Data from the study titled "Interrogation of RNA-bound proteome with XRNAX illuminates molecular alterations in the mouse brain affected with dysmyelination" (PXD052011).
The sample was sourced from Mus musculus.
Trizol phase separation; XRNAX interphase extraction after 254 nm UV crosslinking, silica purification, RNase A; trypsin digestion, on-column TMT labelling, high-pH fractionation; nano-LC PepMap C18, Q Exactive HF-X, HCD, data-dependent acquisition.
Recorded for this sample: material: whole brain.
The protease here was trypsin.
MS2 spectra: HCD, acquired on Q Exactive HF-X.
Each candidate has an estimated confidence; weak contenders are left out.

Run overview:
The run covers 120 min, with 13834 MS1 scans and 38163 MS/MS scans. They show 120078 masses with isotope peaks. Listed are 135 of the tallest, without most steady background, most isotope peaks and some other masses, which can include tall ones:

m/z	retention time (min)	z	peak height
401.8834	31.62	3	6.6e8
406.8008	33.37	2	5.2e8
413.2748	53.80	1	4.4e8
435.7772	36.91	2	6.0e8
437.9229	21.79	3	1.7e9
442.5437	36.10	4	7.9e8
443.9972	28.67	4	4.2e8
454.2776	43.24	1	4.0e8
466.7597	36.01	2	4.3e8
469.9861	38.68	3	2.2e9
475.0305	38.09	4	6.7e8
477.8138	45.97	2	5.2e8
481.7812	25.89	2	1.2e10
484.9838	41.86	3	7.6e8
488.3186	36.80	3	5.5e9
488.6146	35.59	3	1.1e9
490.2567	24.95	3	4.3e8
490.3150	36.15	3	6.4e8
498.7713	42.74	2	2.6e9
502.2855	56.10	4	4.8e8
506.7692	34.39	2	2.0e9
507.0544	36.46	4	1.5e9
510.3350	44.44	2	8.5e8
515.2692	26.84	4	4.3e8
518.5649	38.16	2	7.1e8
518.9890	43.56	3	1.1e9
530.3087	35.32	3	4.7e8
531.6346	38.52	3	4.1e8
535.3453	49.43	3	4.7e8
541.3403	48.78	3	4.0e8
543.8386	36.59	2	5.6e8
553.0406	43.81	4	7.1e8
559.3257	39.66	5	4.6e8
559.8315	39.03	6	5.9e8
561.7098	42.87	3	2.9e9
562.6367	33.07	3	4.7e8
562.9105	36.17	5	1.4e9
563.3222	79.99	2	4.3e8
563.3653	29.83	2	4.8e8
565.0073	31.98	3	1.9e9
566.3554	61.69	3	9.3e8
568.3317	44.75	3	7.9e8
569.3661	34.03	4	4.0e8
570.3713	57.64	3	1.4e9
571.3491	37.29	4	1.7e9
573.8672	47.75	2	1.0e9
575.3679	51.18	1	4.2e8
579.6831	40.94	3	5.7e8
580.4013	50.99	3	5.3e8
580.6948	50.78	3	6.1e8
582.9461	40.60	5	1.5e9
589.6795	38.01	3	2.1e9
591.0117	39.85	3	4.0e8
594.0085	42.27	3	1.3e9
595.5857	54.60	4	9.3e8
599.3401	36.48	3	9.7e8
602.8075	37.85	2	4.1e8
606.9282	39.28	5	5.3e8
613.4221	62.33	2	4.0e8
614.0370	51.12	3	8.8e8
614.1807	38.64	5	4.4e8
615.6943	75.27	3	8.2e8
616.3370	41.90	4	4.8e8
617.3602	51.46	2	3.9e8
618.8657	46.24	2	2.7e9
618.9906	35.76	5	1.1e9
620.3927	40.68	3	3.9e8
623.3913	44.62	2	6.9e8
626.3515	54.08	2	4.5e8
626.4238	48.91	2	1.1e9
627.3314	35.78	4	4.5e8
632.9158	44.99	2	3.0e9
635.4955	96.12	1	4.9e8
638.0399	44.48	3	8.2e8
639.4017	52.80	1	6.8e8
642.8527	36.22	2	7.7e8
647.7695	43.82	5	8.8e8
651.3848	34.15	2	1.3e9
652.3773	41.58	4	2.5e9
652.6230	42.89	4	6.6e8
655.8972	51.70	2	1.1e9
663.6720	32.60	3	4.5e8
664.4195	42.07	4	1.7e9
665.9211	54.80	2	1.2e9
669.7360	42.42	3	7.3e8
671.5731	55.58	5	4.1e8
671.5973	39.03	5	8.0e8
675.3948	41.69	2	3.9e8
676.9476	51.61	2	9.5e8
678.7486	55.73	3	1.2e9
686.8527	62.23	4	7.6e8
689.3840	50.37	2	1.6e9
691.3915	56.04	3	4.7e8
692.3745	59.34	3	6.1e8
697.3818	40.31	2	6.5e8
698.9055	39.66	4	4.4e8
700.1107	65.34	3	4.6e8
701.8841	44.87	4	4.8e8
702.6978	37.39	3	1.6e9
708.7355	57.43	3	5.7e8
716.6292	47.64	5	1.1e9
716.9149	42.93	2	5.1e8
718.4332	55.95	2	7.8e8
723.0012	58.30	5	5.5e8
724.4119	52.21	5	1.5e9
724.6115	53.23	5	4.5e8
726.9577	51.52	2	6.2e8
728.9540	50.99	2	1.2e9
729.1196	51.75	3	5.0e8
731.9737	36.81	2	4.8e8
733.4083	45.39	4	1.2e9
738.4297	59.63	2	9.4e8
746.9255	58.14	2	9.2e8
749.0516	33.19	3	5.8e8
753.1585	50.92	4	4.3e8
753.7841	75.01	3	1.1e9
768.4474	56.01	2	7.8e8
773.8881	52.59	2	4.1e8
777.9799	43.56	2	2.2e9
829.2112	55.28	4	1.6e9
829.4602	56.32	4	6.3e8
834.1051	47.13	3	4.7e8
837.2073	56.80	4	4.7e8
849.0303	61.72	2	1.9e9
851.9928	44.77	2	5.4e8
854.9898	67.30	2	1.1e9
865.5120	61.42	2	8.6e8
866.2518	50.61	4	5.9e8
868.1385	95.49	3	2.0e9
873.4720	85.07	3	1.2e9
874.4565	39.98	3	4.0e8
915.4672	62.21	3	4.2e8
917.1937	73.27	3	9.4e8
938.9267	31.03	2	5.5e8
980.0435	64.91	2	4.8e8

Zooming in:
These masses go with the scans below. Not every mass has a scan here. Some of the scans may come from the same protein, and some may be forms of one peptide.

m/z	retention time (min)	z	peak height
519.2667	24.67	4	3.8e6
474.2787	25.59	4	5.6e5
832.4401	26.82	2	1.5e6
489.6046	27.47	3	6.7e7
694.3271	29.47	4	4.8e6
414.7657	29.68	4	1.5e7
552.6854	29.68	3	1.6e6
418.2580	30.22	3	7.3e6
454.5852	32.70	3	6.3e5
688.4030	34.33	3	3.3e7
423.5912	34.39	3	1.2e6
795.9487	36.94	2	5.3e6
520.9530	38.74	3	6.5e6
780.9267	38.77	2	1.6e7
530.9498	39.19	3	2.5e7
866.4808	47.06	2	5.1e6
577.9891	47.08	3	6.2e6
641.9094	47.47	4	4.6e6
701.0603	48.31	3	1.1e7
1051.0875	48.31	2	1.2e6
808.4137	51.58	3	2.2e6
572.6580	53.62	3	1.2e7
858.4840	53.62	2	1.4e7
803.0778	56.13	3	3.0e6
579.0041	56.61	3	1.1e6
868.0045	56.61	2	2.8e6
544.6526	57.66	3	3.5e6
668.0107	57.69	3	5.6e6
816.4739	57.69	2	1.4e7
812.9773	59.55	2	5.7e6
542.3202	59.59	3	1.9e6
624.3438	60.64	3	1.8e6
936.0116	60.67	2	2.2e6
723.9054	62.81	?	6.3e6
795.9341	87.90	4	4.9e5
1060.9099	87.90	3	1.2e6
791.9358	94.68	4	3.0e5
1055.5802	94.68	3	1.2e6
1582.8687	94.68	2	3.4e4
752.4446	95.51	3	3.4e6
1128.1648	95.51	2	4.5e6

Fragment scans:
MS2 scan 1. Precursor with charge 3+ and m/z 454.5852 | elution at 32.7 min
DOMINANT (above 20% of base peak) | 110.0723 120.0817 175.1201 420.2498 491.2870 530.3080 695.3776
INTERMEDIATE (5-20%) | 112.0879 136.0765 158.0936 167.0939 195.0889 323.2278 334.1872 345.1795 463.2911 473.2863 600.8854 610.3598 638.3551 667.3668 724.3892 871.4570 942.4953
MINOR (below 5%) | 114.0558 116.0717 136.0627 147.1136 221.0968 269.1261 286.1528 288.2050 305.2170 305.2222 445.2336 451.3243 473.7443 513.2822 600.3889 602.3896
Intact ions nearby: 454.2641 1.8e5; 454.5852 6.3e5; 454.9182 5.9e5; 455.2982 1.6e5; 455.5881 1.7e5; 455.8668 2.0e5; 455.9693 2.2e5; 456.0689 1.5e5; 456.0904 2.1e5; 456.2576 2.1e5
Annotation: 175.1201 (y1); 473.2863 (y4); 530.3080 (y5); 667.3668 (y6); 334.1872 (y6^2+); 724.3892 (y7); 871.4570 (y8); 942.4953 (y9); 491.2870 (b2); 638.3551 (b3); 695.3776 (b4); 445.2336 (b6^2+); 473.7443 (b7^2+); 158.0936 (y1-NH3); 286.1528 (y2-NH3); 513.2822 (y5-NH3); 463.2911 (a2); 610.3598 (a3); 167.0939 (internal GH-CO); 195.0889 (internal GH); 110.0723 (imm. H); 112.0879 (imm. R-NH3); 120.0817 (imm. F); 305.2170 (whole tag)
Putative IDs:
  [TMTpro]-DAFGHGGLQR (prob. 0.99)
Source protein: Protein ELFN1 (Elfn1, Q8C8T7)

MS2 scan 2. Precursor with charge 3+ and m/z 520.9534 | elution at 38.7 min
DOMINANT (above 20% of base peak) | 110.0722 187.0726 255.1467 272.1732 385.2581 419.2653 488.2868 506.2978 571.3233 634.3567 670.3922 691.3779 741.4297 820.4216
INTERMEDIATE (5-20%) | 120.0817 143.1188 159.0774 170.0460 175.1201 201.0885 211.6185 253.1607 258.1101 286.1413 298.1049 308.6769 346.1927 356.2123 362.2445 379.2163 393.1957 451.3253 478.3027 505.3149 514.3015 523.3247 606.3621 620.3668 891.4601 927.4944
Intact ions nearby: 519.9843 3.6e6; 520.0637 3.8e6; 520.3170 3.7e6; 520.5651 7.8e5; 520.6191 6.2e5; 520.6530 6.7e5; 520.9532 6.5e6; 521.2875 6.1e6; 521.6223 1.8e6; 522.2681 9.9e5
Annotation: 175.1201 (y1); 272.1732 (y2); 385.2581 (y3); 514.3015 (y4); 571.3233 (y5); 670.3922 (y6); 741.4297 (y7); 927.4944 (y9); 506.2978 (b3); 634.3567 (b4); 691.3779 (b5); 820.4216 (b6); 891.4601 (b7); 255.1467 (y2-NH3); 488.2868 (b3-H2O); 478.3027 (a3); 159.0774 (internal GE-CO); 187.0726 (internal GE); 201.0885 (internal EA); 258.1101 (internal GEA); 286.1413 (internal VGE)
Putative IDs:
  [TMTpro]-GGSQGEAVGELPR (prob. 0.99)
Source protein: 2',3'-cyclic-nucleotide 3'-phosphodiesterase (Cnp, P16330)

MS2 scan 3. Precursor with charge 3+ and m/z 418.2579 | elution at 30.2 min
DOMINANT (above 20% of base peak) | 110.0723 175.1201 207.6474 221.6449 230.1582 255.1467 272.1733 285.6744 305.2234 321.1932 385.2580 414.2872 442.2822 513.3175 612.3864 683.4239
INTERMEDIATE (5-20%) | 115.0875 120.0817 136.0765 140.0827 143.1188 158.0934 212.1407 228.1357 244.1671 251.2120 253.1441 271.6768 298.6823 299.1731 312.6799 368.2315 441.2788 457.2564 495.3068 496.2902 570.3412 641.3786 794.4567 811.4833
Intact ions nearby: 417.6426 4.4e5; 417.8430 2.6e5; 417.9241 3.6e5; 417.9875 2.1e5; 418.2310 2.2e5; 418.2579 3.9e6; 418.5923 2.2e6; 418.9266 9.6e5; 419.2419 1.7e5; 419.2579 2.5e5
Annotation: 175.1201 (y1); 272.1733 (y2); 385.2580 (y3); 513.3175 (y4); 612.3864 (y5); 683.4239 (y6); 811.4833 (y7); 221.6449 (b1^2+); 570.3412 (b2); 285.6744 (b2^2+); 641.3786 (b3); 321.1932 (b3^2+); 158.0934 (y1-NH3); 255.1467 (y2-NH3); 368.2315 (y3-NH3); 495.3068 (y4-H2O); 496.2902 (y4-NH3); 794.4567 (y7-NH3); 312.6799 (b3-NH3^2+); 228.1357 (internal VQ); 299.1731 (internal QAV); 110.0723 (imm. H)
Putative IDs:
  [TMTpro]-HQAVQLPR (prob. 0.99)
Source protein: Polypyrimidine tract-binding protein 3 (Ptbp3, Q8BHD7)

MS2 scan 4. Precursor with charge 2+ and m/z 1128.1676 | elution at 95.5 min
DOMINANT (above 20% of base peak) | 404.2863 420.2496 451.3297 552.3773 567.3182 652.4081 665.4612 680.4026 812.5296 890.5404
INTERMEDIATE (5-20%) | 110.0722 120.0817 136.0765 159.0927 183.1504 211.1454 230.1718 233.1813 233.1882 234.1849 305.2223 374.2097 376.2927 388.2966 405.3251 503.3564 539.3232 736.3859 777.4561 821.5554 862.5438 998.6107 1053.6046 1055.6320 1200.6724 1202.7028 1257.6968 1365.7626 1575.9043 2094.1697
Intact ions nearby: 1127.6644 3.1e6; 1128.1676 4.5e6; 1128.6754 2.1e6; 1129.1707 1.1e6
Annotation: 451.3297 (y1); 552.3773 (y2); 665.4612 (y3); 812.5296 (y4); 998.6107 (y5); 1055.6320 (y6); 1202.7028 (y7); 1365.7626 (y8); 1575.9043 (y10); 420.2496 (b1); 567.3182 (b2); 680.4026 (b3); 777.4561 (b4); 890.5404 (b5); 1053.6046 (b6); 1200.6724 (b7); 1257.6968 (b8); 539.3232 (a2); 652.4081 (a3); 862.5438 (a5); 183.1504 (internal LP-CO); 211.1454 (internal LP); 374.2097 (internal PLY); 120.0817 (imm. F); 136.0765 (imm. Y); 159.0927 (imm. W)
Putative IDs:
  [TMTpro]-DFLPLYFGWFLTK[TMTpro] (prob. 0.90)
Source protein: 2',3'-cyclic-nucleotide 3'-phosphodiesterase (Cnp, P16330)

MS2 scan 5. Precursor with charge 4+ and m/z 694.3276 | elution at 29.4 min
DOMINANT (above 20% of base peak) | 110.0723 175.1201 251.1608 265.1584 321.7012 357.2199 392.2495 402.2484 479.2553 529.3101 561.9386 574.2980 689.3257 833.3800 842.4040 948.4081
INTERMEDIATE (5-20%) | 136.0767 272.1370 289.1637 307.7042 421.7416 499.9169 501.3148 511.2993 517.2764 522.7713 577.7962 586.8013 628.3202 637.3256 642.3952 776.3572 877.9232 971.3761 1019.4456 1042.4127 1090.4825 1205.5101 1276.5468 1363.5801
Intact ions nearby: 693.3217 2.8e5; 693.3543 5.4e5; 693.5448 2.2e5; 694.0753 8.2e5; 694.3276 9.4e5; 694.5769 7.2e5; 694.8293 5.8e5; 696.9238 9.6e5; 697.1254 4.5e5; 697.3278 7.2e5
Annotation: 175.1201 (y1); 289.1637 (y2); 402.2484 (y3); 517.2764 (y4); 574.2980 (y5); 689.3257 (y6); 776.3572 (y7); 833.3800 (y8); 948.4081 (y9); 1019.4456 (y10); 1090.4825 (y11); 1205.5101 (y12); 1276.5468 (y13); 1363.5801 (y14); 392.2495 (b1); 529.3101 (b2); 265.1584 (b2^2+); 642.3952 (b3); 321.7012 (b3^2+); 357.2199 (b4^2+); 421.7416 (b5^2+); 479.2553 (b6^2+); 522.7713 (b7^2+); 586.8013 (b8^2+); 637.3256 (b9^2+); 499.9169 (b11^3+); 842.4040 (b13^2+); 561.9386 (b13^3+); 877.9232 (b14^2+); 272.1370 (y2-NH3); 511.2993 (b2-H2O); 577.7962 (b8-H2O^2+); 628.3202 (b9-H2O^2+); 501.3148 (a2); 110.0723 (imm. H)
Putative IDs:
  [TMTpro]-SHLAEDSQTHSADAADGSDGDLNR as its M+1 isotope (prob. 0.99)
Source protein: Ankyrin-2 (Ank2, Q8C8R3)

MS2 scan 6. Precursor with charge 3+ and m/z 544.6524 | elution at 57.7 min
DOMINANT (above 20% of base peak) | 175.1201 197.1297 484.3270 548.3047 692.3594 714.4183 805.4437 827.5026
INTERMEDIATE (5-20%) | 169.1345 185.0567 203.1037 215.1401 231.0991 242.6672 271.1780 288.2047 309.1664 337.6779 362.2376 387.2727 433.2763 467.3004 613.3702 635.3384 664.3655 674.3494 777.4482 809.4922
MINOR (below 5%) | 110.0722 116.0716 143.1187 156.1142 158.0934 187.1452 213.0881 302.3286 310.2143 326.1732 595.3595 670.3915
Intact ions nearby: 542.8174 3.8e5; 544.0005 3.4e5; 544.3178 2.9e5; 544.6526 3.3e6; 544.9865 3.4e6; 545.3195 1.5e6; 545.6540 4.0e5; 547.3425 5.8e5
Annotation: 175.1201 (y1); 288.2047 (y2); 387.2727 (y3); 484.3270 (y4); 242.6672 (y4^2+); 613.3702 (y5); 714.4183 (y6); 827.5026 (y7); 362.2376 (b1); 433.2763 (b2); 548.3047 (b3); 635.3384 (b4); 692.3594 (b5); 805.4437 (b6); 158.0934 (y1-NH3); 271.1780 (y2-NH3); 467.3004 (y4-NH3); 595.3595 (y5-H2O); 809.4922 (y7-H2O); 674.3494 (b5-H2O); 664.3655 (a5); 777.4482 (a6); 169.1345 (internal PV-CO); 187.1452 (internal LT-CO); 197.1297 (internal PV); 203.1037 (internal TE-CO); 213.0881 (internal TE-H2O); 215.1401 (internal LT); 231.0991 (internal TE); 310.2143 (internal PVI); 326.1732 (internal EPV)
Putative IDs:
  [TMTpro]-GADSGLLTEPVIR (prob. 0.99)
Source protein: Ankyrin-2 (Ank2, Q8C8R3)

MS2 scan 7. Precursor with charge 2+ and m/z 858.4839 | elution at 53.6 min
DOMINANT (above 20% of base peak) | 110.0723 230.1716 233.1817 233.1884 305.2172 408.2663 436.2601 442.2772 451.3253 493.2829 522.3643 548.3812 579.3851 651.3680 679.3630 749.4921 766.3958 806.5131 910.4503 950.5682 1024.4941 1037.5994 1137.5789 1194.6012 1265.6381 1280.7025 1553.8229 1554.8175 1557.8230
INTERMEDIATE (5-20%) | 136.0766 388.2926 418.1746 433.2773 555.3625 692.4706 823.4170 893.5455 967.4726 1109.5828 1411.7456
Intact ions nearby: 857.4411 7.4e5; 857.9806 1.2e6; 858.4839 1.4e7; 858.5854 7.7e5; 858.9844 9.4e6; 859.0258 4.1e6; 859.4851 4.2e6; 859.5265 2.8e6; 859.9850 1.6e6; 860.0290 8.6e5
Annotation: 451.3253 (y1); 522.3643 (y2); 579.3851 (y3); 692.4706 (y4); 749.4921 (y5); 806.5131 (y6); 893.5455 (y7); 950.5682 (y8); 1037.5994 (y9); 1280.7025 (y11); 436.2601 (b1); 493.2829 (b2); 679.3630 (b3); 766.3958 (b4); 823.4170 (b5); 910.4503 (b6); 967.4726 (b7); 1024.4941 (b8); 1137.5789 (b9); 1194.6012 (b10); 1265.6381 (b11); 408.2663 (a1); 651.3680 (a3); 1109.5828 (a9); 418.1746 (internal WSGS); 305.2172 (whole tag)
Putative IDs:
  [TMTpro]-MGWSGSGGLGAK[TMTpro] (prob. 0.99)
Source protein: Calcium homeostasis endoplasmic reticulum protein (Cherp, Q8CGZ0)

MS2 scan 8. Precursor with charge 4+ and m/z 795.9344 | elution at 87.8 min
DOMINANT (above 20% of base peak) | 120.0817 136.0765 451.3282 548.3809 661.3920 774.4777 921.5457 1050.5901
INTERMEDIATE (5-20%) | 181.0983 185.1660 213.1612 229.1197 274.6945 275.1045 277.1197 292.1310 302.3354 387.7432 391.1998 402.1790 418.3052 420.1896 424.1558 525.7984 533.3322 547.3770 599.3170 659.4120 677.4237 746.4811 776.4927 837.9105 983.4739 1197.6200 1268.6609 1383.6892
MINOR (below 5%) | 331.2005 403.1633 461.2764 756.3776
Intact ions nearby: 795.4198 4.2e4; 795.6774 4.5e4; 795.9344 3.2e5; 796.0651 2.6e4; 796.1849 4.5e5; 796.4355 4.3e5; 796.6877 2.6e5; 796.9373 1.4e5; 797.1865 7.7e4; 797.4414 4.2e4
Annotation: 451.3282 (y1); 548.3809 (y2); 274.6945 (y2^2+); 677.4237 (y3); 776.4927 (y4); 418.3052 (b1); 533.3322 (b2); 661.3920 (b3); 774.4777 (b4); 921.5457 (b5); 1050.5901 (b6); 1197.6200 (b7); 1268.6609 (b8); 1383.6892 (b9); 659.4120 (y3-H2O); 746.4811 (a4); 185.1660 (internal VL-CO); 213.1612 (internal VL); 229.1197 (internal VE); 277.1197 (internal FE); 292.1310 (internal QY); 391.1998 (internal YQV); 420.1896 (internal QYQ); 424.1558 (internal FEM[Oxidation]); 120.0817 (imm. F); 136.0765 (imm. Y)
Putative IDs:
  [TMTpro]-LDQLFEM[Oxidation]ADQYQYQVVLVEPK[TMTpro] (prob. 0.99)
Source protein: 2',3'-cyclic-nucleotide 3'-phosphodiesterase (Cnp, P16330)

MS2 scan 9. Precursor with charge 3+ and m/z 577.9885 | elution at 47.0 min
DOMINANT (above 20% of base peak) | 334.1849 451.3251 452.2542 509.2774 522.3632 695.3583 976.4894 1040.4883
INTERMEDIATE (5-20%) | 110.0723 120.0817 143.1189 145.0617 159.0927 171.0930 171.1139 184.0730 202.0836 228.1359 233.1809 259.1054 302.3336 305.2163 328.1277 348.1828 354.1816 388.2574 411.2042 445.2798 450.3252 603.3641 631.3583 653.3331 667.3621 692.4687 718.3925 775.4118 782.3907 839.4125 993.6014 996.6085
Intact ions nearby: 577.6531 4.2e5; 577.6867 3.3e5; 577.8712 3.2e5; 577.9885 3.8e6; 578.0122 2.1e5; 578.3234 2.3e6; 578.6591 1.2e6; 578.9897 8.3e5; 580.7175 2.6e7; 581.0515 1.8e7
Against scan 7, this peptide measures about 15.99 Da heavier. Recurring here: that scan's y1, y2 and y4. Moved by the same mass: that scan's b1 to 452.2542, b2 to 509.2774, b3 to 695.3583, b4 to 782.3907, b5 to 839.4125.
Annotation: 451.3251 (y1); 522.3632 (y2); 692.4687 (y4); 452.2542 (b1); 509.2774 (b2); 695.3583 (b3); 782.3907 (b4); 839.4125 (b5); 1040.4883 (b8); 445.2798 (b2-CH4SO); 631.3583 (b3-CH4SO); 718.3925 (b4-CH4SO); 775.4118 (b5-CH4SO); 976.4894 (b8-CH4SO); 667.3621 (a3); 143.1189 (internal GL-CO); 145.0617 (internal SG); 171.1139 (internal GL); 184.0730 (internal GSG-H2O); 202.0836 (internal GSG); 228.1359 (internal GGL); 259.1054 (internal GSGG); 159.0927 (imm. W); 305.2163 (whole tag)
Putative IDs:
  [TMTpro]-M[Oxidation]GWSGSGGLGAK[TMTpro] (prob. 0.99)
Source protein: Calcium homeostasis endoplasmic reticulum protein (Cherp, Q8CGZ0)

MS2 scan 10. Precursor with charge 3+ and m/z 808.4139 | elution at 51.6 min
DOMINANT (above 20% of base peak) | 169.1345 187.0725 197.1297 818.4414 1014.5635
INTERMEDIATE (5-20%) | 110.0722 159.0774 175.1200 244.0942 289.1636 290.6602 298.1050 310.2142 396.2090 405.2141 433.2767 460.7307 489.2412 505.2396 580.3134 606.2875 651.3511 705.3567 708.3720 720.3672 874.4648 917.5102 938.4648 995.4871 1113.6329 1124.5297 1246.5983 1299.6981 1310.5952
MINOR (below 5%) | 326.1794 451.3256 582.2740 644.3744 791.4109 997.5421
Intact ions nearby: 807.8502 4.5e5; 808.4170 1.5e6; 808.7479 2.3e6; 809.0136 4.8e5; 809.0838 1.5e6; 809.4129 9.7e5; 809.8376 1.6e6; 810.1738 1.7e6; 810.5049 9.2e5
Annotation: 175.1200 (y1); 289.1636 (y2); 505.2396 (y4); 606.2875 (y5); 705.3567 (y6); 818.4414 (y7); 917.5102 (y8); 1014.5635 (y9); 1113.6329 (y10); 1299.6981 (y12); 433.2767 (b1); 580.3134 (b2); 651.3511 (b3); 708.3720 (b4); 938.4648 (b6); 995.4871 (b7); 1124.5297 (b8); 1310.5952 (b10); 997.5421 (y9-NH3); 644.3744 (b4-CH4SO); 791.4109 (b5-H2O); 874.4648 (b6-CH4SO); 1246.5983 (b10-CH4SO); 159.0774 (internal GT); 169.1345 (internal VP-CO); 187.0725 (internal EG); 197.1297 (internal VP); 244.0942 (internal EN); 310.2142 (internal PVL)
Putative IDs:
  [TMTpro]-QM[Oxidation]AGTEGEGEVPVLVTSENR (prob. 0.99)
Source protein: Ankyrin-2 (Ank2, Q8C8R3)

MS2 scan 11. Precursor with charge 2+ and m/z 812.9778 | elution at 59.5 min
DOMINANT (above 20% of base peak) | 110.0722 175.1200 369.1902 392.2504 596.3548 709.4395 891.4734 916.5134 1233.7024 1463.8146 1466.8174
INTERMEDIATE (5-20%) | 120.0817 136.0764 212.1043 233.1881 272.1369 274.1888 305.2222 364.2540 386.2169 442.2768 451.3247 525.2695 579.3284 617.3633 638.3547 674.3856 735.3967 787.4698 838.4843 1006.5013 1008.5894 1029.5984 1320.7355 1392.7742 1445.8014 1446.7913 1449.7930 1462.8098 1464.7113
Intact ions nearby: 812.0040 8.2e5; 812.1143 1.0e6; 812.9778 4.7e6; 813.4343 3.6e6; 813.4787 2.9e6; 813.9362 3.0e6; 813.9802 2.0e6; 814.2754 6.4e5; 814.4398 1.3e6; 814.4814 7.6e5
Annotation: 175.1200 (y1); 386.2169 (y3); 596.3548 (y5); 709.4395 (y6); 838.4843 (y7); 1008.5894 (y9); 1233.7024 (y11); 392.2504 (b1); 617.3633 (b3); 674.3856 (b4); 787.4698 (b5); 916.5134 (b6); 1029.5984 (b7); 272.1369 (y2-NH3); 369.1902 (y3-NH3); 579.3284 (y5-NH3); 364.2540 (a1); 212.1043 (internal PN); 525.2695 (internal PQGLE); 638.3547 (internal PQGLEL)
Putative IDs:
  [TMTpro]-SPQGLELPLPNR (prob. 0.99)
Source protein: Ankyrin-2 (Ank2, Q8C8R3)

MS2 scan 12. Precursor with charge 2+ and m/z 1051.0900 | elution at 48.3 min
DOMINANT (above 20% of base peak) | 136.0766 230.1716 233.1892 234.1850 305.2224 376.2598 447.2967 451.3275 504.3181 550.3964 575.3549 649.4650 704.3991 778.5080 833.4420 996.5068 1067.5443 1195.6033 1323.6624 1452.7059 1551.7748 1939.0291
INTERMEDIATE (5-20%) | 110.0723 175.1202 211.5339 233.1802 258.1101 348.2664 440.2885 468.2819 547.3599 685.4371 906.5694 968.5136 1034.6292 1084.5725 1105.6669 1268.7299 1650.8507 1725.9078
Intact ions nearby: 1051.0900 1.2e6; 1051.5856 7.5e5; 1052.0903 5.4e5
Annotation: 451.3275 (y1); 550.3964 (y2); 649.4650 (y3); 778.5080 (y4); 906.5694 (y5); 1034.6292 (y6); 1105.6669 (y7); 1268.7299 (y8); 1725.9078 (y13); 376.2598 (b1); 447.2967 (b2); 504.3181 (b3); 575.3549 (b4); 704.3991 (b5); 833.4420 (b6); 996.5068 (b7); 1067.5443 (b8); 1195.6033 (b9); 1323.6624 (b10); 1452.7059 (b11); 1551.7748 (b12); 1650.8507 (b13); 547.3599 (a4); 968.5136 (a7); 258.1101 (internal QE); 136.0766 (imm. Y)
Putative IDs:
  [TMTpro]-AAGAEEYAQQEVVK[TMTpro] (prob. 0.99)
Source protein: 2',3'-cyclic-nucleotide 3'-phosphodiesterase (Cnp, P16330)

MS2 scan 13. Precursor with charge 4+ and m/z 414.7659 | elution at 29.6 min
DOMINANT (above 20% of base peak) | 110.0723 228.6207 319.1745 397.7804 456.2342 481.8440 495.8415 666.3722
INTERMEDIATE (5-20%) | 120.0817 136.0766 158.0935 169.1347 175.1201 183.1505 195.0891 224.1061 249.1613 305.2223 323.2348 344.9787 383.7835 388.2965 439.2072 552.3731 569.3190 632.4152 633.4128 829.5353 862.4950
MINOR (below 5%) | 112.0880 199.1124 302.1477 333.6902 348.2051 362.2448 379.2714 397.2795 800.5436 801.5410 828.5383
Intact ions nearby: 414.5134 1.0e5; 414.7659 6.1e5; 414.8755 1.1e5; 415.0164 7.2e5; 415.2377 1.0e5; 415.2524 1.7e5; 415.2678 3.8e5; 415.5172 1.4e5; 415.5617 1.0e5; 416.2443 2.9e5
Annotation: 175.1201 (y1); 319.1745 (y3); 456.2342 (y4); 228.6207 (y4^2+); 569.3190 (y5); 666.3722 (y6); 333.6902 (y6^2+); 862.4950 (y8); 495.8415 (b4^2+); 158.0935 (y1-NH3); 302.1477 (y3-NH3); 439.2072 (y4-NH3); 195.0891 (internal HG); 348.2051 (internal PIH); 110.0723 (imm. H); 112.0880 (imm. R-NH3)
Putative IDs:
  [TMTpro]-GK[TMTpro]PVPIHGSR (prob. 0.99)
Source protein: 2',3'-cyclic-nucleotide 3'-phosphodiesterase (Cnp, P16330)

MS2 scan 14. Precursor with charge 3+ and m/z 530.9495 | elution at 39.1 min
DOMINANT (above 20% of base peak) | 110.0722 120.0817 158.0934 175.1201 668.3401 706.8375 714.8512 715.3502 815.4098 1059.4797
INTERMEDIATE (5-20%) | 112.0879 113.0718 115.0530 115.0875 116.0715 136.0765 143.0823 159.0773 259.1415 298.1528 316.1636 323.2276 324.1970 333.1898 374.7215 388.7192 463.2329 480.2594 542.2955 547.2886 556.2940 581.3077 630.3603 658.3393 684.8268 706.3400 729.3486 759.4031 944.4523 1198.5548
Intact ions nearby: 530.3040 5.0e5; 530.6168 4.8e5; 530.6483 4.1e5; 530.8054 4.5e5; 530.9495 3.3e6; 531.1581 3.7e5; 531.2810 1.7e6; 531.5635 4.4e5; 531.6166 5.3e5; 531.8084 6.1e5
Annotation: 175.1201 (y1); 333.1898 (y3); 480.2594 (y4); 581.3077 (y5); 668.3401 (y6); 815.4098 (y7); 944.4523 (y8); 1059.4797 (y9); 324.1970 (b3^2+); 388.7192 (b4^2+); 556.2940 (b7^2+); 658.3393 (b9^2+); 158.0934 (y1-NH3); 259.1415 (y2-NH3); 316.1636 (y3-NH3); 463.2329 (y4-NH3); 1198.5548 (y10-NH3); 630.3603 (b3-NH3); 759.4031 (b4-NH3); 547.2886 (b7-H2O^2+); 159.0773 (internal GT); 112.0879 (imm. R-NH3); 120.0817 (imm. F)
Putative IDs:
  [TMTpro]-ARDEFSTFGTR (prob. 0.99)
Source protein: Calcium homeostasis endoplasmic reticulum protein (Cherp, Q8CGZ0)

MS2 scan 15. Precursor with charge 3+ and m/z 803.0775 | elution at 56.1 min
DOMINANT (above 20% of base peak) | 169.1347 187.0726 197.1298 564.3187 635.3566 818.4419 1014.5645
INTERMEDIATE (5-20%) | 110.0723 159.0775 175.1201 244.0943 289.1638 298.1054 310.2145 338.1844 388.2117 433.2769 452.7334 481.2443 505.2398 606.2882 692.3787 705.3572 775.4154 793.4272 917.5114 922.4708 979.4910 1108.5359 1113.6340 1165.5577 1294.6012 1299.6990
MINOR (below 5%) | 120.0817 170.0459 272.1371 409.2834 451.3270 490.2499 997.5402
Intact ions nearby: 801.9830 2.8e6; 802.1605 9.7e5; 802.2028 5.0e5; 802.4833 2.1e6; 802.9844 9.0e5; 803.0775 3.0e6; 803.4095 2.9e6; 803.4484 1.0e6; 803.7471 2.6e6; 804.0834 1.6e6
Compared with scan 10, this peptide measures about 16.01 Da lighter. Recurring here: that scan's y4, y5, y6, y7, y8, y9, y10 and y12. Shifted by that mass: that scan's b3 to 635.3566, b4 to 692.3787, b6 to 922.4708, b7 to 979.4910, b8 to 1108.5359.
Annotation: 175.1201 (y1); 289.1638 (y2); 505.2398 (y4); 606.2882 (y5); 705.3572 (y6); 818.4419 (y7); 917.5114 (y8); 1014.5645 (y9); 1113.6340 (y10); 1299.6990 (y12); 433.2769 (b1); 564.3187 (b2); 635.3566 (b3); 692.3787 (b4); 793.4272 (b5); 922.4708 (b6); 979.4910 (b7); 1108.5359 (b8); 1165.5577 (b9); 1294.6012 (b10); 272.1371 (y2-NH3); 997.5402 (y9-NH3); 775.4154 (b5-H2O); 159.0775 (internal GT); 169.1347 (internal VP-CO); 187.0726 (internal EG); 197.1298 (internal VP); 244.0943 (internal EN); 310.2145 (internal PVL); 409.2834 (internal VPVL)
Putative IDs:
  [TMTpro]-QMAGTEGEGEVPVLVTSENR (prob. 0.99)
Source protein: Ankyrin-2 (Ank2, Q8C8R3)

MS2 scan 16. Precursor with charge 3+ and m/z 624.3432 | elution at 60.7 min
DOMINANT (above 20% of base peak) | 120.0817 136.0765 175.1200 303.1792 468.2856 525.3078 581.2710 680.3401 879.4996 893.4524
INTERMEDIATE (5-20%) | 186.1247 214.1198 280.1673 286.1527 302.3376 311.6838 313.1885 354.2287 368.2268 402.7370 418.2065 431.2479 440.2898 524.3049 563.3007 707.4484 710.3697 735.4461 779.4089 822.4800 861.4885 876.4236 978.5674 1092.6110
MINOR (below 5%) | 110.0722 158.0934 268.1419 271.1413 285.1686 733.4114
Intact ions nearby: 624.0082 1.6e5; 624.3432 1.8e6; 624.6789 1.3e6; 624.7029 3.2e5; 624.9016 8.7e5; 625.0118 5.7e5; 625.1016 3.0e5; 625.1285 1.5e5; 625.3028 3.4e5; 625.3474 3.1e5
Annotation: 175.1200 (y1); 303.1792 (y2); 418.2065 (y3); 581.2710 (y4); 680.3401 (y5); 779.4089 (y6); 893.4524 (y7); 468.2856 (b1); 525.3078 (b2); 735.4461 (b4); 822.4800 (b5); 879.4996 (b6); 978.5674 (b7); 1092.6110 (b8); 158.0934 (y1-NH3); 285.1686 (y2-H2O); 286.1527 (y2-NH3); 876.4236 (y7-NH3); 861.4885 (b6-H2O); 440.2898 (a1); 707.4484 (a4); 186.1247 (internal VN-CO); 214.1198 (internal VN); 271.1413 (internal GVN); 313.1885 (internal VNV); 136.0765 (imm. Y)
Putative IDs:
  [TMTpro]-YGPLSGVNVVYDQR (prob. 0.99)
Source protein: Transformer-2 protein homolog alpha (Tra2a, Q6PFR5)

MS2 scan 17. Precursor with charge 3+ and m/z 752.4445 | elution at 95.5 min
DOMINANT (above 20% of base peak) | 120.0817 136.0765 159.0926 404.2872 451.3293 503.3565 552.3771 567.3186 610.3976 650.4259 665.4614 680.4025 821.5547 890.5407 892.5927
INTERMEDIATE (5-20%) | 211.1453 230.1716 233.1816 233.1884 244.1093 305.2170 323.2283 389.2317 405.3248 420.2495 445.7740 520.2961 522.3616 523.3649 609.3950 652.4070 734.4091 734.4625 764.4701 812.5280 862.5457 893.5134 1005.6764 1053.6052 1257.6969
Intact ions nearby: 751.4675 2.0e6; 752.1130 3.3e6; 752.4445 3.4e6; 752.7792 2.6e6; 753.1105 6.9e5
Same neutral mass as scan 4, in a different charge state and at about the same time. Recurring here: scan 4's b3, b5, b6, b8, y1, y2, y3 and y4.
Annotation: 451.3293 (y1); 552.3771 (y2); 665.4614 (y3); 812.5280 (y4); 420.2495 (b1); 567.3186 (b2); 680.4025 (b3); 890.5407 (b5); 1053.6052 (b6); 1257.6969 (b8); 652.4070 (a3); 862.5457 (a5); 211.1453 (internal LP); 244.1093 (internal GW); 120.0817 (imm. F); 136.0765 (imm. Y); 159.0926 (imm. W); 305.2170 (whole tag)
Putative IDs:
  [TMTpro]-DFLPLYFGWFLTK[TMTpro] (prob. 0.99)
Source protein: 2',3'-cyclic-nucleotide 3'-phosphodiesterase (Cnp, P16330)

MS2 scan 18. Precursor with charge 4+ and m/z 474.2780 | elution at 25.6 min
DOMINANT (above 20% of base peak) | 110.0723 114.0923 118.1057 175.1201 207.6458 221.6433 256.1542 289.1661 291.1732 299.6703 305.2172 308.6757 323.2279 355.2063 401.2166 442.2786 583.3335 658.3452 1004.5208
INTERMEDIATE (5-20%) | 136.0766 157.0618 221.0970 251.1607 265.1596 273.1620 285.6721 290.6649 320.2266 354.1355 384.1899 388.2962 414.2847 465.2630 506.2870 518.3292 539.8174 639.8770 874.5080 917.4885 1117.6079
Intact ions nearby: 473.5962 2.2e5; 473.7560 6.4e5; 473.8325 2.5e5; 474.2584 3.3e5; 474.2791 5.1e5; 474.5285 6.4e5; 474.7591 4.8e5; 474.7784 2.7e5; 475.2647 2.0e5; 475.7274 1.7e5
Annotation: 175.1201 (y1); 401.2166 (y3); 539.8174 (y7^2+); 583.3335 (y8^2+); 639.8770 (y9^2+); 442.2786 (b1); 221.6433 (b1^2+); 265.1596 (b2^2+); 308.6757 (b3^2+); 384.1899 (y3-NH3); 256.1542 (b2-H2O^2+); 299.6703 (b3-H2O^2+); 414.2847 (a1); 110.0723 (imm. H); 305.2172 (whole tag)
Putative IDs:
  [TMTpro]-HSSLSSSAK[TMTpro]PER (prob. 0.99)
Source protein: Ankyrin-2 (Ank2, Q8C8R3)

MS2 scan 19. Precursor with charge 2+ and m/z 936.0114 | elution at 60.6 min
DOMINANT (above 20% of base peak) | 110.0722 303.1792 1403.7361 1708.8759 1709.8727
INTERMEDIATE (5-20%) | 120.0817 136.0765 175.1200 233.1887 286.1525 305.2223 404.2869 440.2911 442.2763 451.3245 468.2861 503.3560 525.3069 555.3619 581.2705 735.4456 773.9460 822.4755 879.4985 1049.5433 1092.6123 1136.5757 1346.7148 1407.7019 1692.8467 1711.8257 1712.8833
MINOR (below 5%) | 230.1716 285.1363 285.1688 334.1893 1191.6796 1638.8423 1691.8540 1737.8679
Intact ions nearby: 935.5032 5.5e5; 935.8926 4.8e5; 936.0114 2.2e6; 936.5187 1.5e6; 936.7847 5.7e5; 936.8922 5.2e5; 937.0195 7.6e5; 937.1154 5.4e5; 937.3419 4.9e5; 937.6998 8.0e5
The same neutral mass as scan 16, in a different charge state and at about the same time. Recurring here: scan 16's b2, b4, b5, b6, b8, y1, y2 and y4.
Annotation: 175.1200 (y1); 303.1792 (y2); 581.2705 (y4); 1049.5433 (y9); 1136.5757 (y10); 1346.7148 (y12); 1403.7361 (y13); 468.2861 (b1); 525.3069 (b2); 735.4456 (b4); 822.4755 (b5); 879.4985 (b6); 1092.6123 (b8); 1191.6796 (b9); 285.1688 (y2-H2O); 286.1525 (y2-NH3); 440.2911 (a1); 136.0765 (imm. Y)
Putative IDs:
  [TMTpro]-YGPLSGVNVVYDQR (prob. 0.99)
Source protein: Transformer-2 protein homolog alpha (Tra2a, Q6PFR5)

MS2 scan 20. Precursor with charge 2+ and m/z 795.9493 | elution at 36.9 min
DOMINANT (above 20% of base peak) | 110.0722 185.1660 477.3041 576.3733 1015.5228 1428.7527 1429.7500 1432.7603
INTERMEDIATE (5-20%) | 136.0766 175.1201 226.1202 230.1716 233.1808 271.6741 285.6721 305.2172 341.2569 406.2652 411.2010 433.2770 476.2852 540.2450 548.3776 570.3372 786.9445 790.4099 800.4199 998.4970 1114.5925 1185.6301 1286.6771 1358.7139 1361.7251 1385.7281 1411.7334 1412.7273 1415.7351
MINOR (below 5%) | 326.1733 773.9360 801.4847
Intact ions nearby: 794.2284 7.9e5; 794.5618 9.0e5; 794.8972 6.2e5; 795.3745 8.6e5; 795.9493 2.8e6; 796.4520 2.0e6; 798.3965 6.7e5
Annotation: 175.1201 (y1); 476.2852 (y4); 790.4099 (y7); 1015.5228 (y9); 1114.5925 (y10); 1185.6301 (y11); 406.2652 (b1); 477.3041 (b2); 576.3733 (b3); 801.4847 (b5); 998.4970 (y9-NH3); 548.3776 (a3); 786.9445 (precursor-H2O^2+); 411.2010 (internal PQGQ); 540.2450 (internal PQGQE); 305.2172 (whole tag)
Putative IDs:
  [TMTpro]-TAVPQGQETLSR (prob. 0.99)
Source protein: Ankyrin-2 (Ank2, Q8C8R3)

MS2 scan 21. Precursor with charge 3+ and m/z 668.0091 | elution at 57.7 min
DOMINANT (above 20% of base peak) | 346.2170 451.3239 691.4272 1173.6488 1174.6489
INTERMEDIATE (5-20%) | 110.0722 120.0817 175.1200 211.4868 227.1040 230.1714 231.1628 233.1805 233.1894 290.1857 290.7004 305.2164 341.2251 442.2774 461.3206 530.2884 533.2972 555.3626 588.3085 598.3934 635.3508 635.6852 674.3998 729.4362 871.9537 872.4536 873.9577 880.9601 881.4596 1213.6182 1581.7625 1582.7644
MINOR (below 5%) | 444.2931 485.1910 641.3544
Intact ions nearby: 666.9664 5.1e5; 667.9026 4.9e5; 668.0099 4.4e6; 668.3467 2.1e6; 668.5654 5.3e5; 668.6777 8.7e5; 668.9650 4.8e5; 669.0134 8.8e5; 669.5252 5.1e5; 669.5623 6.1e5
Annotation: 451.3239 (y1); 598.3934 (y2); 729.4362 (y3); 1213.6182 (y7); 461.3206 (b1); 231.1628 (b1^2+); 691.4272 (b3-H3PO4); 346.2170 (b3-H3PO4^2+); 588.3085 (b7-H3PO4^2+); 635.3508 (precursor-H3PO4^3+); 227.1040 (internal PE); 485.1910 (internal PEEE); 120.0817 (imm. F); 305.2164 (whole tag); 635.6852 (precursor-H3PO4^3+ iso1)
Putative IDs:
  [TMTpro]-RFT[Phospho]PEEEMFK[TMTpro] (prob. 0.99)
Source protein: Ankyrin-2 (Ank2, Q8C8R3)

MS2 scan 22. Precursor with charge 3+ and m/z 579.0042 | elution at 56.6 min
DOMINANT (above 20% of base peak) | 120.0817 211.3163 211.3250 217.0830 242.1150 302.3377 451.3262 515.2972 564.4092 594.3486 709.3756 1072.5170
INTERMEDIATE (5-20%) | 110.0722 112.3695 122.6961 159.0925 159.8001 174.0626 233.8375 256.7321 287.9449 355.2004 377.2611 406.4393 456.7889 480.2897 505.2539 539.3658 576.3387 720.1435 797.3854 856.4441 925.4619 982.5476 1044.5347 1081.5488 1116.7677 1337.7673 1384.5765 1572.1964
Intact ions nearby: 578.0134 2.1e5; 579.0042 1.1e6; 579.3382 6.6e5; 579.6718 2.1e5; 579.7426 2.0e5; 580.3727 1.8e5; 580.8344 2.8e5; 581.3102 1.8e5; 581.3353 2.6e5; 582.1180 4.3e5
Annotation: 451.3262 (y1); 564.4092 (y2); 594.3486 (b3); 709.3756 (b4); 856.4441 (b5); 1072.5170 (b7); 576.3387 (b3-H2O); 925.4619 (b6-H2O); 217.0830 (internal TD); 120.0817 (imm. F)
Putative IDs:
  [TMTpro]-TSTDFSEVIK[TMTpro] (prob. 0.99)
Source protein: Ankyrin-2 (Ank2, Q8C8R3)

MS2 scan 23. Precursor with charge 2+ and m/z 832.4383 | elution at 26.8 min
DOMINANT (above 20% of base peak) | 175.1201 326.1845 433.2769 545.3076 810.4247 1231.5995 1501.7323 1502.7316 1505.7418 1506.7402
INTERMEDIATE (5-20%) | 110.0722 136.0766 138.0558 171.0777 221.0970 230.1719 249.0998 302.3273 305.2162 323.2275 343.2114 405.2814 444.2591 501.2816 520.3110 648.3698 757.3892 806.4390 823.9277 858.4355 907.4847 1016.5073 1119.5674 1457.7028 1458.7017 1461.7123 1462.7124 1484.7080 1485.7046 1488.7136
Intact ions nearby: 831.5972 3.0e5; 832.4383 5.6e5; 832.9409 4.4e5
Annotation: 175.1201 (y1); 343.2114 (y3); 444.2591 (y4); 545.3076 (y5); 757.3892 (y7); 858.4355 (y8); 1016.5073 (y10); 1231.5995 (y12); 433.2769 (b1); 520.3110 (b2); 648.3698 (b3); 806.4390 (b5); 907.4847 (b6); 1119.5674 (b8); 326.1845 (y3-NH3); 405.2814 (a1); 823.9277 (precursor-NH3^2+); 305.2162 (whole tag)
Putative IDs:
  [TMTpro]-QSQGTTPDTTPAR (prob. 0.99)
Source protein: Ankyrin-2 (Ank2, Q8C8R3)

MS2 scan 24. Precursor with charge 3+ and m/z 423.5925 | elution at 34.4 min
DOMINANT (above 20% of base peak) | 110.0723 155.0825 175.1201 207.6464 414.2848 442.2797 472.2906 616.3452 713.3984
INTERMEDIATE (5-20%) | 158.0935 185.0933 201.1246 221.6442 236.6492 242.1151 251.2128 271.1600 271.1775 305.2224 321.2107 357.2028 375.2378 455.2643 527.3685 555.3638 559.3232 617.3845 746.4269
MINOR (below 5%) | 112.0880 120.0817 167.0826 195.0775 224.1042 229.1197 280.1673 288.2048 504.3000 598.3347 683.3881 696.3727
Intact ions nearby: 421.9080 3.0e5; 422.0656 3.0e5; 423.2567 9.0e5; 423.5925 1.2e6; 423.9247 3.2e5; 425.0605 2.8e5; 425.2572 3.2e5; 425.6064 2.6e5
Annotation: 175.1201 (y1); 288.2048 (y2); 375.2378 (y3); 472.2906 (y4); 236.6492 (y4^2+); 559.3232 (y5); 280.1673 (y5^2+); 616.3452 (y6); 713.3984 (y7); 357.2028 (y7^2+); 442.2797 (b1); 221.6442 (b1^2+); 555.3638 (b2); 158.0935 (y1-NH3); 271.1775 (y2-NH3); 455.2643 (y4-NH3); 271.1600 (y5-H2O^2+); 598.3347 (y6-H2O); 696.3727 (y7-NH3); 414.2848 (a1); 527.3685 (a2); 155.0825 (internal PG); 167.0826 (internal SP-H2O); 185.0933 (internal SP); 201.1246 (internal SI); 224.1042 (internal PGS-H2O); 242.1151 (internal PGS); 110.0723 (imm. H); 112.0880 (imm. R-NH3)
Putative IDs:
  [TMTpro]-HLPGSPSIR as its M+1 isotope (prob. 0.99)
Source protein: Ankyrin-2 (Ank2, Q8C8R3)

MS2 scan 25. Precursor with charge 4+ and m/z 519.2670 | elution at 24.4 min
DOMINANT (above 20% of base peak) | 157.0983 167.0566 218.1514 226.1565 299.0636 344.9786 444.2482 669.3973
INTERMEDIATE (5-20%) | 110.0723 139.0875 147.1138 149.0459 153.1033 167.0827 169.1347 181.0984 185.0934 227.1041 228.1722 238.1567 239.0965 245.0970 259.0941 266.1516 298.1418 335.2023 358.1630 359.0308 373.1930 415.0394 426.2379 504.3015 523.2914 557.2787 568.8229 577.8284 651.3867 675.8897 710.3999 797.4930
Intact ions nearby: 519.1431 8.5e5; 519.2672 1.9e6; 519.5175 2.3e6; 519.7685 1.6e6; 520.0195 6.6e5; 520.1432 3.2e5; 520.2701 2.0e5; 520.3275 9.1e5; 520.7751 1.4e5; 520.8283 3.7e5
Annotation: nothing assigned
Putative IDs: unidentified

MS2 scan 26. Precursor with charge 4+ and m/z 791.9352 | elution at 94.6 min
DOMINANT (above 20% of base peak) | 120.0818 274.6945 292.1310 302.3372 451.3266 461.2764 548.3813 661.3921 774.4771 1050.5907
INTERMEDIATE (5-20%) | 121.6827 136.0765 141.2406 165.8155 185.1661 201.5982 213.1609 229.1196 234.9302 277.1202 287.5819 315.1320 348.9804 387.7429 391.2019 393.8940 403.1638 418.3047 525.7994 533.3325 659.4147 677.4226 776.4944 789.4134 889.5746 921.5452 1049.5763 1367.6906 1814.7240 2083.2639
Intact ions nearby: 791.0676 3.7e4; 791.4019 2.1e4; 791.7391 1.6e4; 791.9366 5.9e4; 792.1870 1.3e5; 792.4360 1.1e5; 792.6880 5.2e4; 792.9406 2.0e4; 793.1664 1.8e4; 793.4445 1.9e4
Against scan 8, the neutral mass is about 16.00 Da lighter. Recurring here: scan 8's b4, b5, b6, y1, y2, y2^2+, y3 and y4. Moved by the same mass: scan 8's b9 to 1367.6906.
Annotation: 451.3266 (y1); 548.3813 (y2); 274.6945 (y2^2+); 677.4226 (y3); 776.4944 (y4); 889.5746 (y5); 418.3047 (b1); 533.3325 (b2); 661.3921 (b3); 774.4771 (b4); 921.5452 (b5); 1050.5907 (b6); 1367.6906 (b9); 659.4147 (y3-H2O); 185.1661 (internal VL-CO); 213.1609 (internal VL); 229.1196 (internal VE); 277.1202 (internal FE); 292.1310 (internal QY); 315.1320 (internal ADQ); 391.2019 (internal YQV); 120.0818 (imm. F); 136.0765 (imm. Y)
Putative IDs:
  [TMTpro]-LDQLFEMADQYQYQVVLVEPK[TMTpro] (prob. 0.99)
Source protein: 2',3'-cyclic-nucleotide 3'-phosphodiesterase (Cnp, P16330)

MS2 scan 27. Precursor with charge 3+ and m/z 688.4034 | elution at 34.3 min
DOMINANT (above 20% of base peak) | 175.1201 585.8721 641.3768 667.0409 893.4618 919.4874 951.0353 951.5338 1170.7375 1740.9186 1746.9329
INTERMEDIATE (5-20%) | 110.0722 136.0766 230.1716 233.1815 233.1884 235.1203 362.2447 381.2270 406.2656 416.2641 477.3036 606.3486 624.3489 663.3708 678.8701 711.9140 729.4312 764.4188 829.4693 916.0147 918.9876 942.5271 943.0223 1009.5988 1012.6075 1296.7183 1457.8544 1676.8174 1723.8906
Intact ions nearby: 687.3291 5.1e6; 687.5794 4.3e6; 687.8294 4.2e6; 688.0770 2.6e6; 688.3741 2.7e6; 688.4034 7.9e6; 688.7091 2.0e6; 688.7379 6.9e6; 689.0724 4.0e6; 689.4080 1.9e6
Annotation: 175.1201 (y1); 416.2641 (y4); 641.3768 (y6); 1170.7375 (y8); 585.8721 (y8^2+); 1457.8544 (y11); 729.4312 (y11^2+); 829.4693 (y13^2+); 406.2656 (b1); 477.3036 (b2); 606.3486 (b3); 663.3708 (b4); 764.4188 (b5); 893.4618 (b6); 711.9140 (b8^2+); 624.3489 (y6-NH3)
Putative IDs:
  [TMTpro]-TAEGTEPK[TMTpro]PQGAIR (prob. 0.99)
Source protein: Ankyrin-2 (Ank2, Q8C8R3)

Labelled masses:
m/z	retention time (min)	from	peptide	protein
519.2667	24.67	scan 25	unknown	-
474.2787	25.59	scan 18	[TMTpro]-HSSLSSSAK[TMTpro]PER	Ank2
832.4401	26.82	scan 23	[TMTpro]-QSQGTTPDTTPAR	Ank2
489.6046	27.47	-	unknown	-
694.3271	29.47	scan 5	[TMTpro]-SHLAEDSQTHSADAADGSDGDLNR as its M+1 isotope	Ank2
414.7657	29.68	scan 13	[TMTpro]-GK[TMTpro]PVPIHGSR	Cnp
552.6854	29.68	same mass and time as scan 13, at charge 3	[TMTpro]-GK[TMTpro]PVPIHGSR	Cnp
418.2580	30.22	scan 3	[TMTpro]-HQAVQLPR	Ptbp3
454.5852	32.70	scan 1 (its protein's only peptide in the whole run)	[TMTpro]-DAFGHGGLQR	Elfn1 (rests on one peptide)
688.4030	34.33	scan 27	[TMTpro]-TAEGTEPK[TMTpro]PQGAIR	Ank2
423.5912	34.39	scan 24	[TMTpro]-HLPGSPSIR as its M+1 isotope	Ank2
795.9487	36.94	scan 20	[TMTpro]-TAVPQGQETLSR	Ank2
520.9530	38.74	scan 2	[TMTpro]-GGSQGEAVGELPR	Cnp
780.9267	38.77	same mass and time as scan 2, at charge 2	[TMTpro]-GGSQGEAVGELPR	Cnp
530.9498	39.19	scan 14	[TMTpro]-ARDEFSTFGTR	Cherp
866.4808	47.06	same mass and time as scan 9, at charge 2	[TMTpro]-M[Oxidation]GWSGSGGLGAK[TMTpro]	Cherp
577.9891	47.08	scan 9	[TMTpro]-M[Oxidation]GWSGSGGLGAK[TMTpro]	Cherp
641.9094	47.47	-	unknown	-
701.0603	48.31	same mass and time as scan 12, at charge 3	[TMTpro]-AAGAEEYAQQEVVK[TMTpro]	Cnp
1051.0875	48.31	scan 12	[TMTpro]-AAGAEEYAQQEVVK[TMTpro]	Cnp
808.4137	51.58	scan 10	[TMTpro]-QM[Oxidation]AGTEGEGEVPVLVTSENR	Ank2
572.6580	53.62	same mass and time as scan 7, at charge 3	[TMTpro]-MGWSGSGGLGAK[TMTpro]	Cherp
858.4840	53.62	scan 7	[TMTpro]-MGWSGSGGLGAK[TMTpro]	Cherp
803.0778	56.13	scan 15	[TMTpro]-QMAGTEGEGEVPVLVTSENR	Ank2
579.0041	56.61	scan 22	[TMTpro]-TSTDFSEVIK[TMTpro]	Ank2
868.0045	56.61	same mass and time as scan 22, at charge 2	[TMTpro]-TSTDFSEVIK[TMTpro]	Ank2
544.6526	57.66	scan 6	[TMTpro]-GADSGLLTEPVIR	Ank2
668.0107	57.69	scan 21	[TMTpro]-RFT[Phospho]PEEEMFK[TMTpro]	Ank2
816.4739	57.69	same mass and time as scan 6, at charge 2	[TMTpro]-GADSGLLTEPVIR	Ank2
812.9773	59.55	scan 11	[TMTpro]-SPQGLELPLPNR	Ank2
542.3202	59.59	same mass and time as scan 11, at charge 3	[TMTpro]-SPQGLELPLPNR	Ank2
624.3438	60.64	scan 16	[TMTpro]-YGPLSGVNVVYDQR	Tra2a
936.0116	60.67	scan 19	[TMTpro]-YGPLSGVNVVYDQR	Tra2a
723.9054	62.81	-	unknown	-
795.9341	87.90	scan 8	[TMTpro]-LDQLFEM[Oxidation]ADQYQYQVVLVEPK[TMTpro]	Cnp
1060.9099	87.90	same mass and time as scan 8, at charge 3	[TMTpro]-LDQLFEM[Oxidation]ADQYQYQVVLVEPK[TMTpro]	Cnp
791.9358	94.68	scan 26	[TMTpro]-LDQLFEMADQYQYQVVLVEPK[TMTpro]	Cnp
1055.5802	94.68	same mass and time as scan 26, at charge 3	[TMTpro]-LDQLFEMADQYQYQVVLVEPK[TMTpro]	Cnp
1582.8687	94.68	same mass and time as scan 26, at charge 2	[TMTpro]-LDQLFEMADQYQYQVVLVEPK[TMTpro]	Cnp
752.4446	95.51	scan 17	[TMTpro]-DFLPLYFGWFLTK[TMTpro]	Cnp
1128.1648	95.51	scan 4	[TMTpro]-DFLPLYFGWFLTK[TMTpro]	Cnp

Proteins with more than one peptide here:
- Scans 2, 4, 8, 12, 13, 17 and 26: 5 peptides of 2',3'-cyclic-nucleotide 3'-phosphodiesterase (Cnp, P16330). These scans cover residues 130-150, 183-195, 261-274, 356-368 and 400-409 of its 420 residues.
- Scans 5, 6, 10, 11, 15, 18, 20, 21, 22, 23, 24 and 27: 11 peptides of Ankyrin-2 (Ank2, Q8C8R3). These scans cover residues 1791-1802, 1896-1904, 2095-2104, 2350-2375, 2540-2549, 2598-2617, 2636-2648, 2701-2724, 3031-3043 and 3324-3335 of its 3898 residues.
- Scans 7, 9 and 14: 2 peptides of Calcium homeostasis endoplasmic reticulum protein (Cherp, Q8CGZ0). These scans cover residues 861-872 and 920-930 of its 936 residues.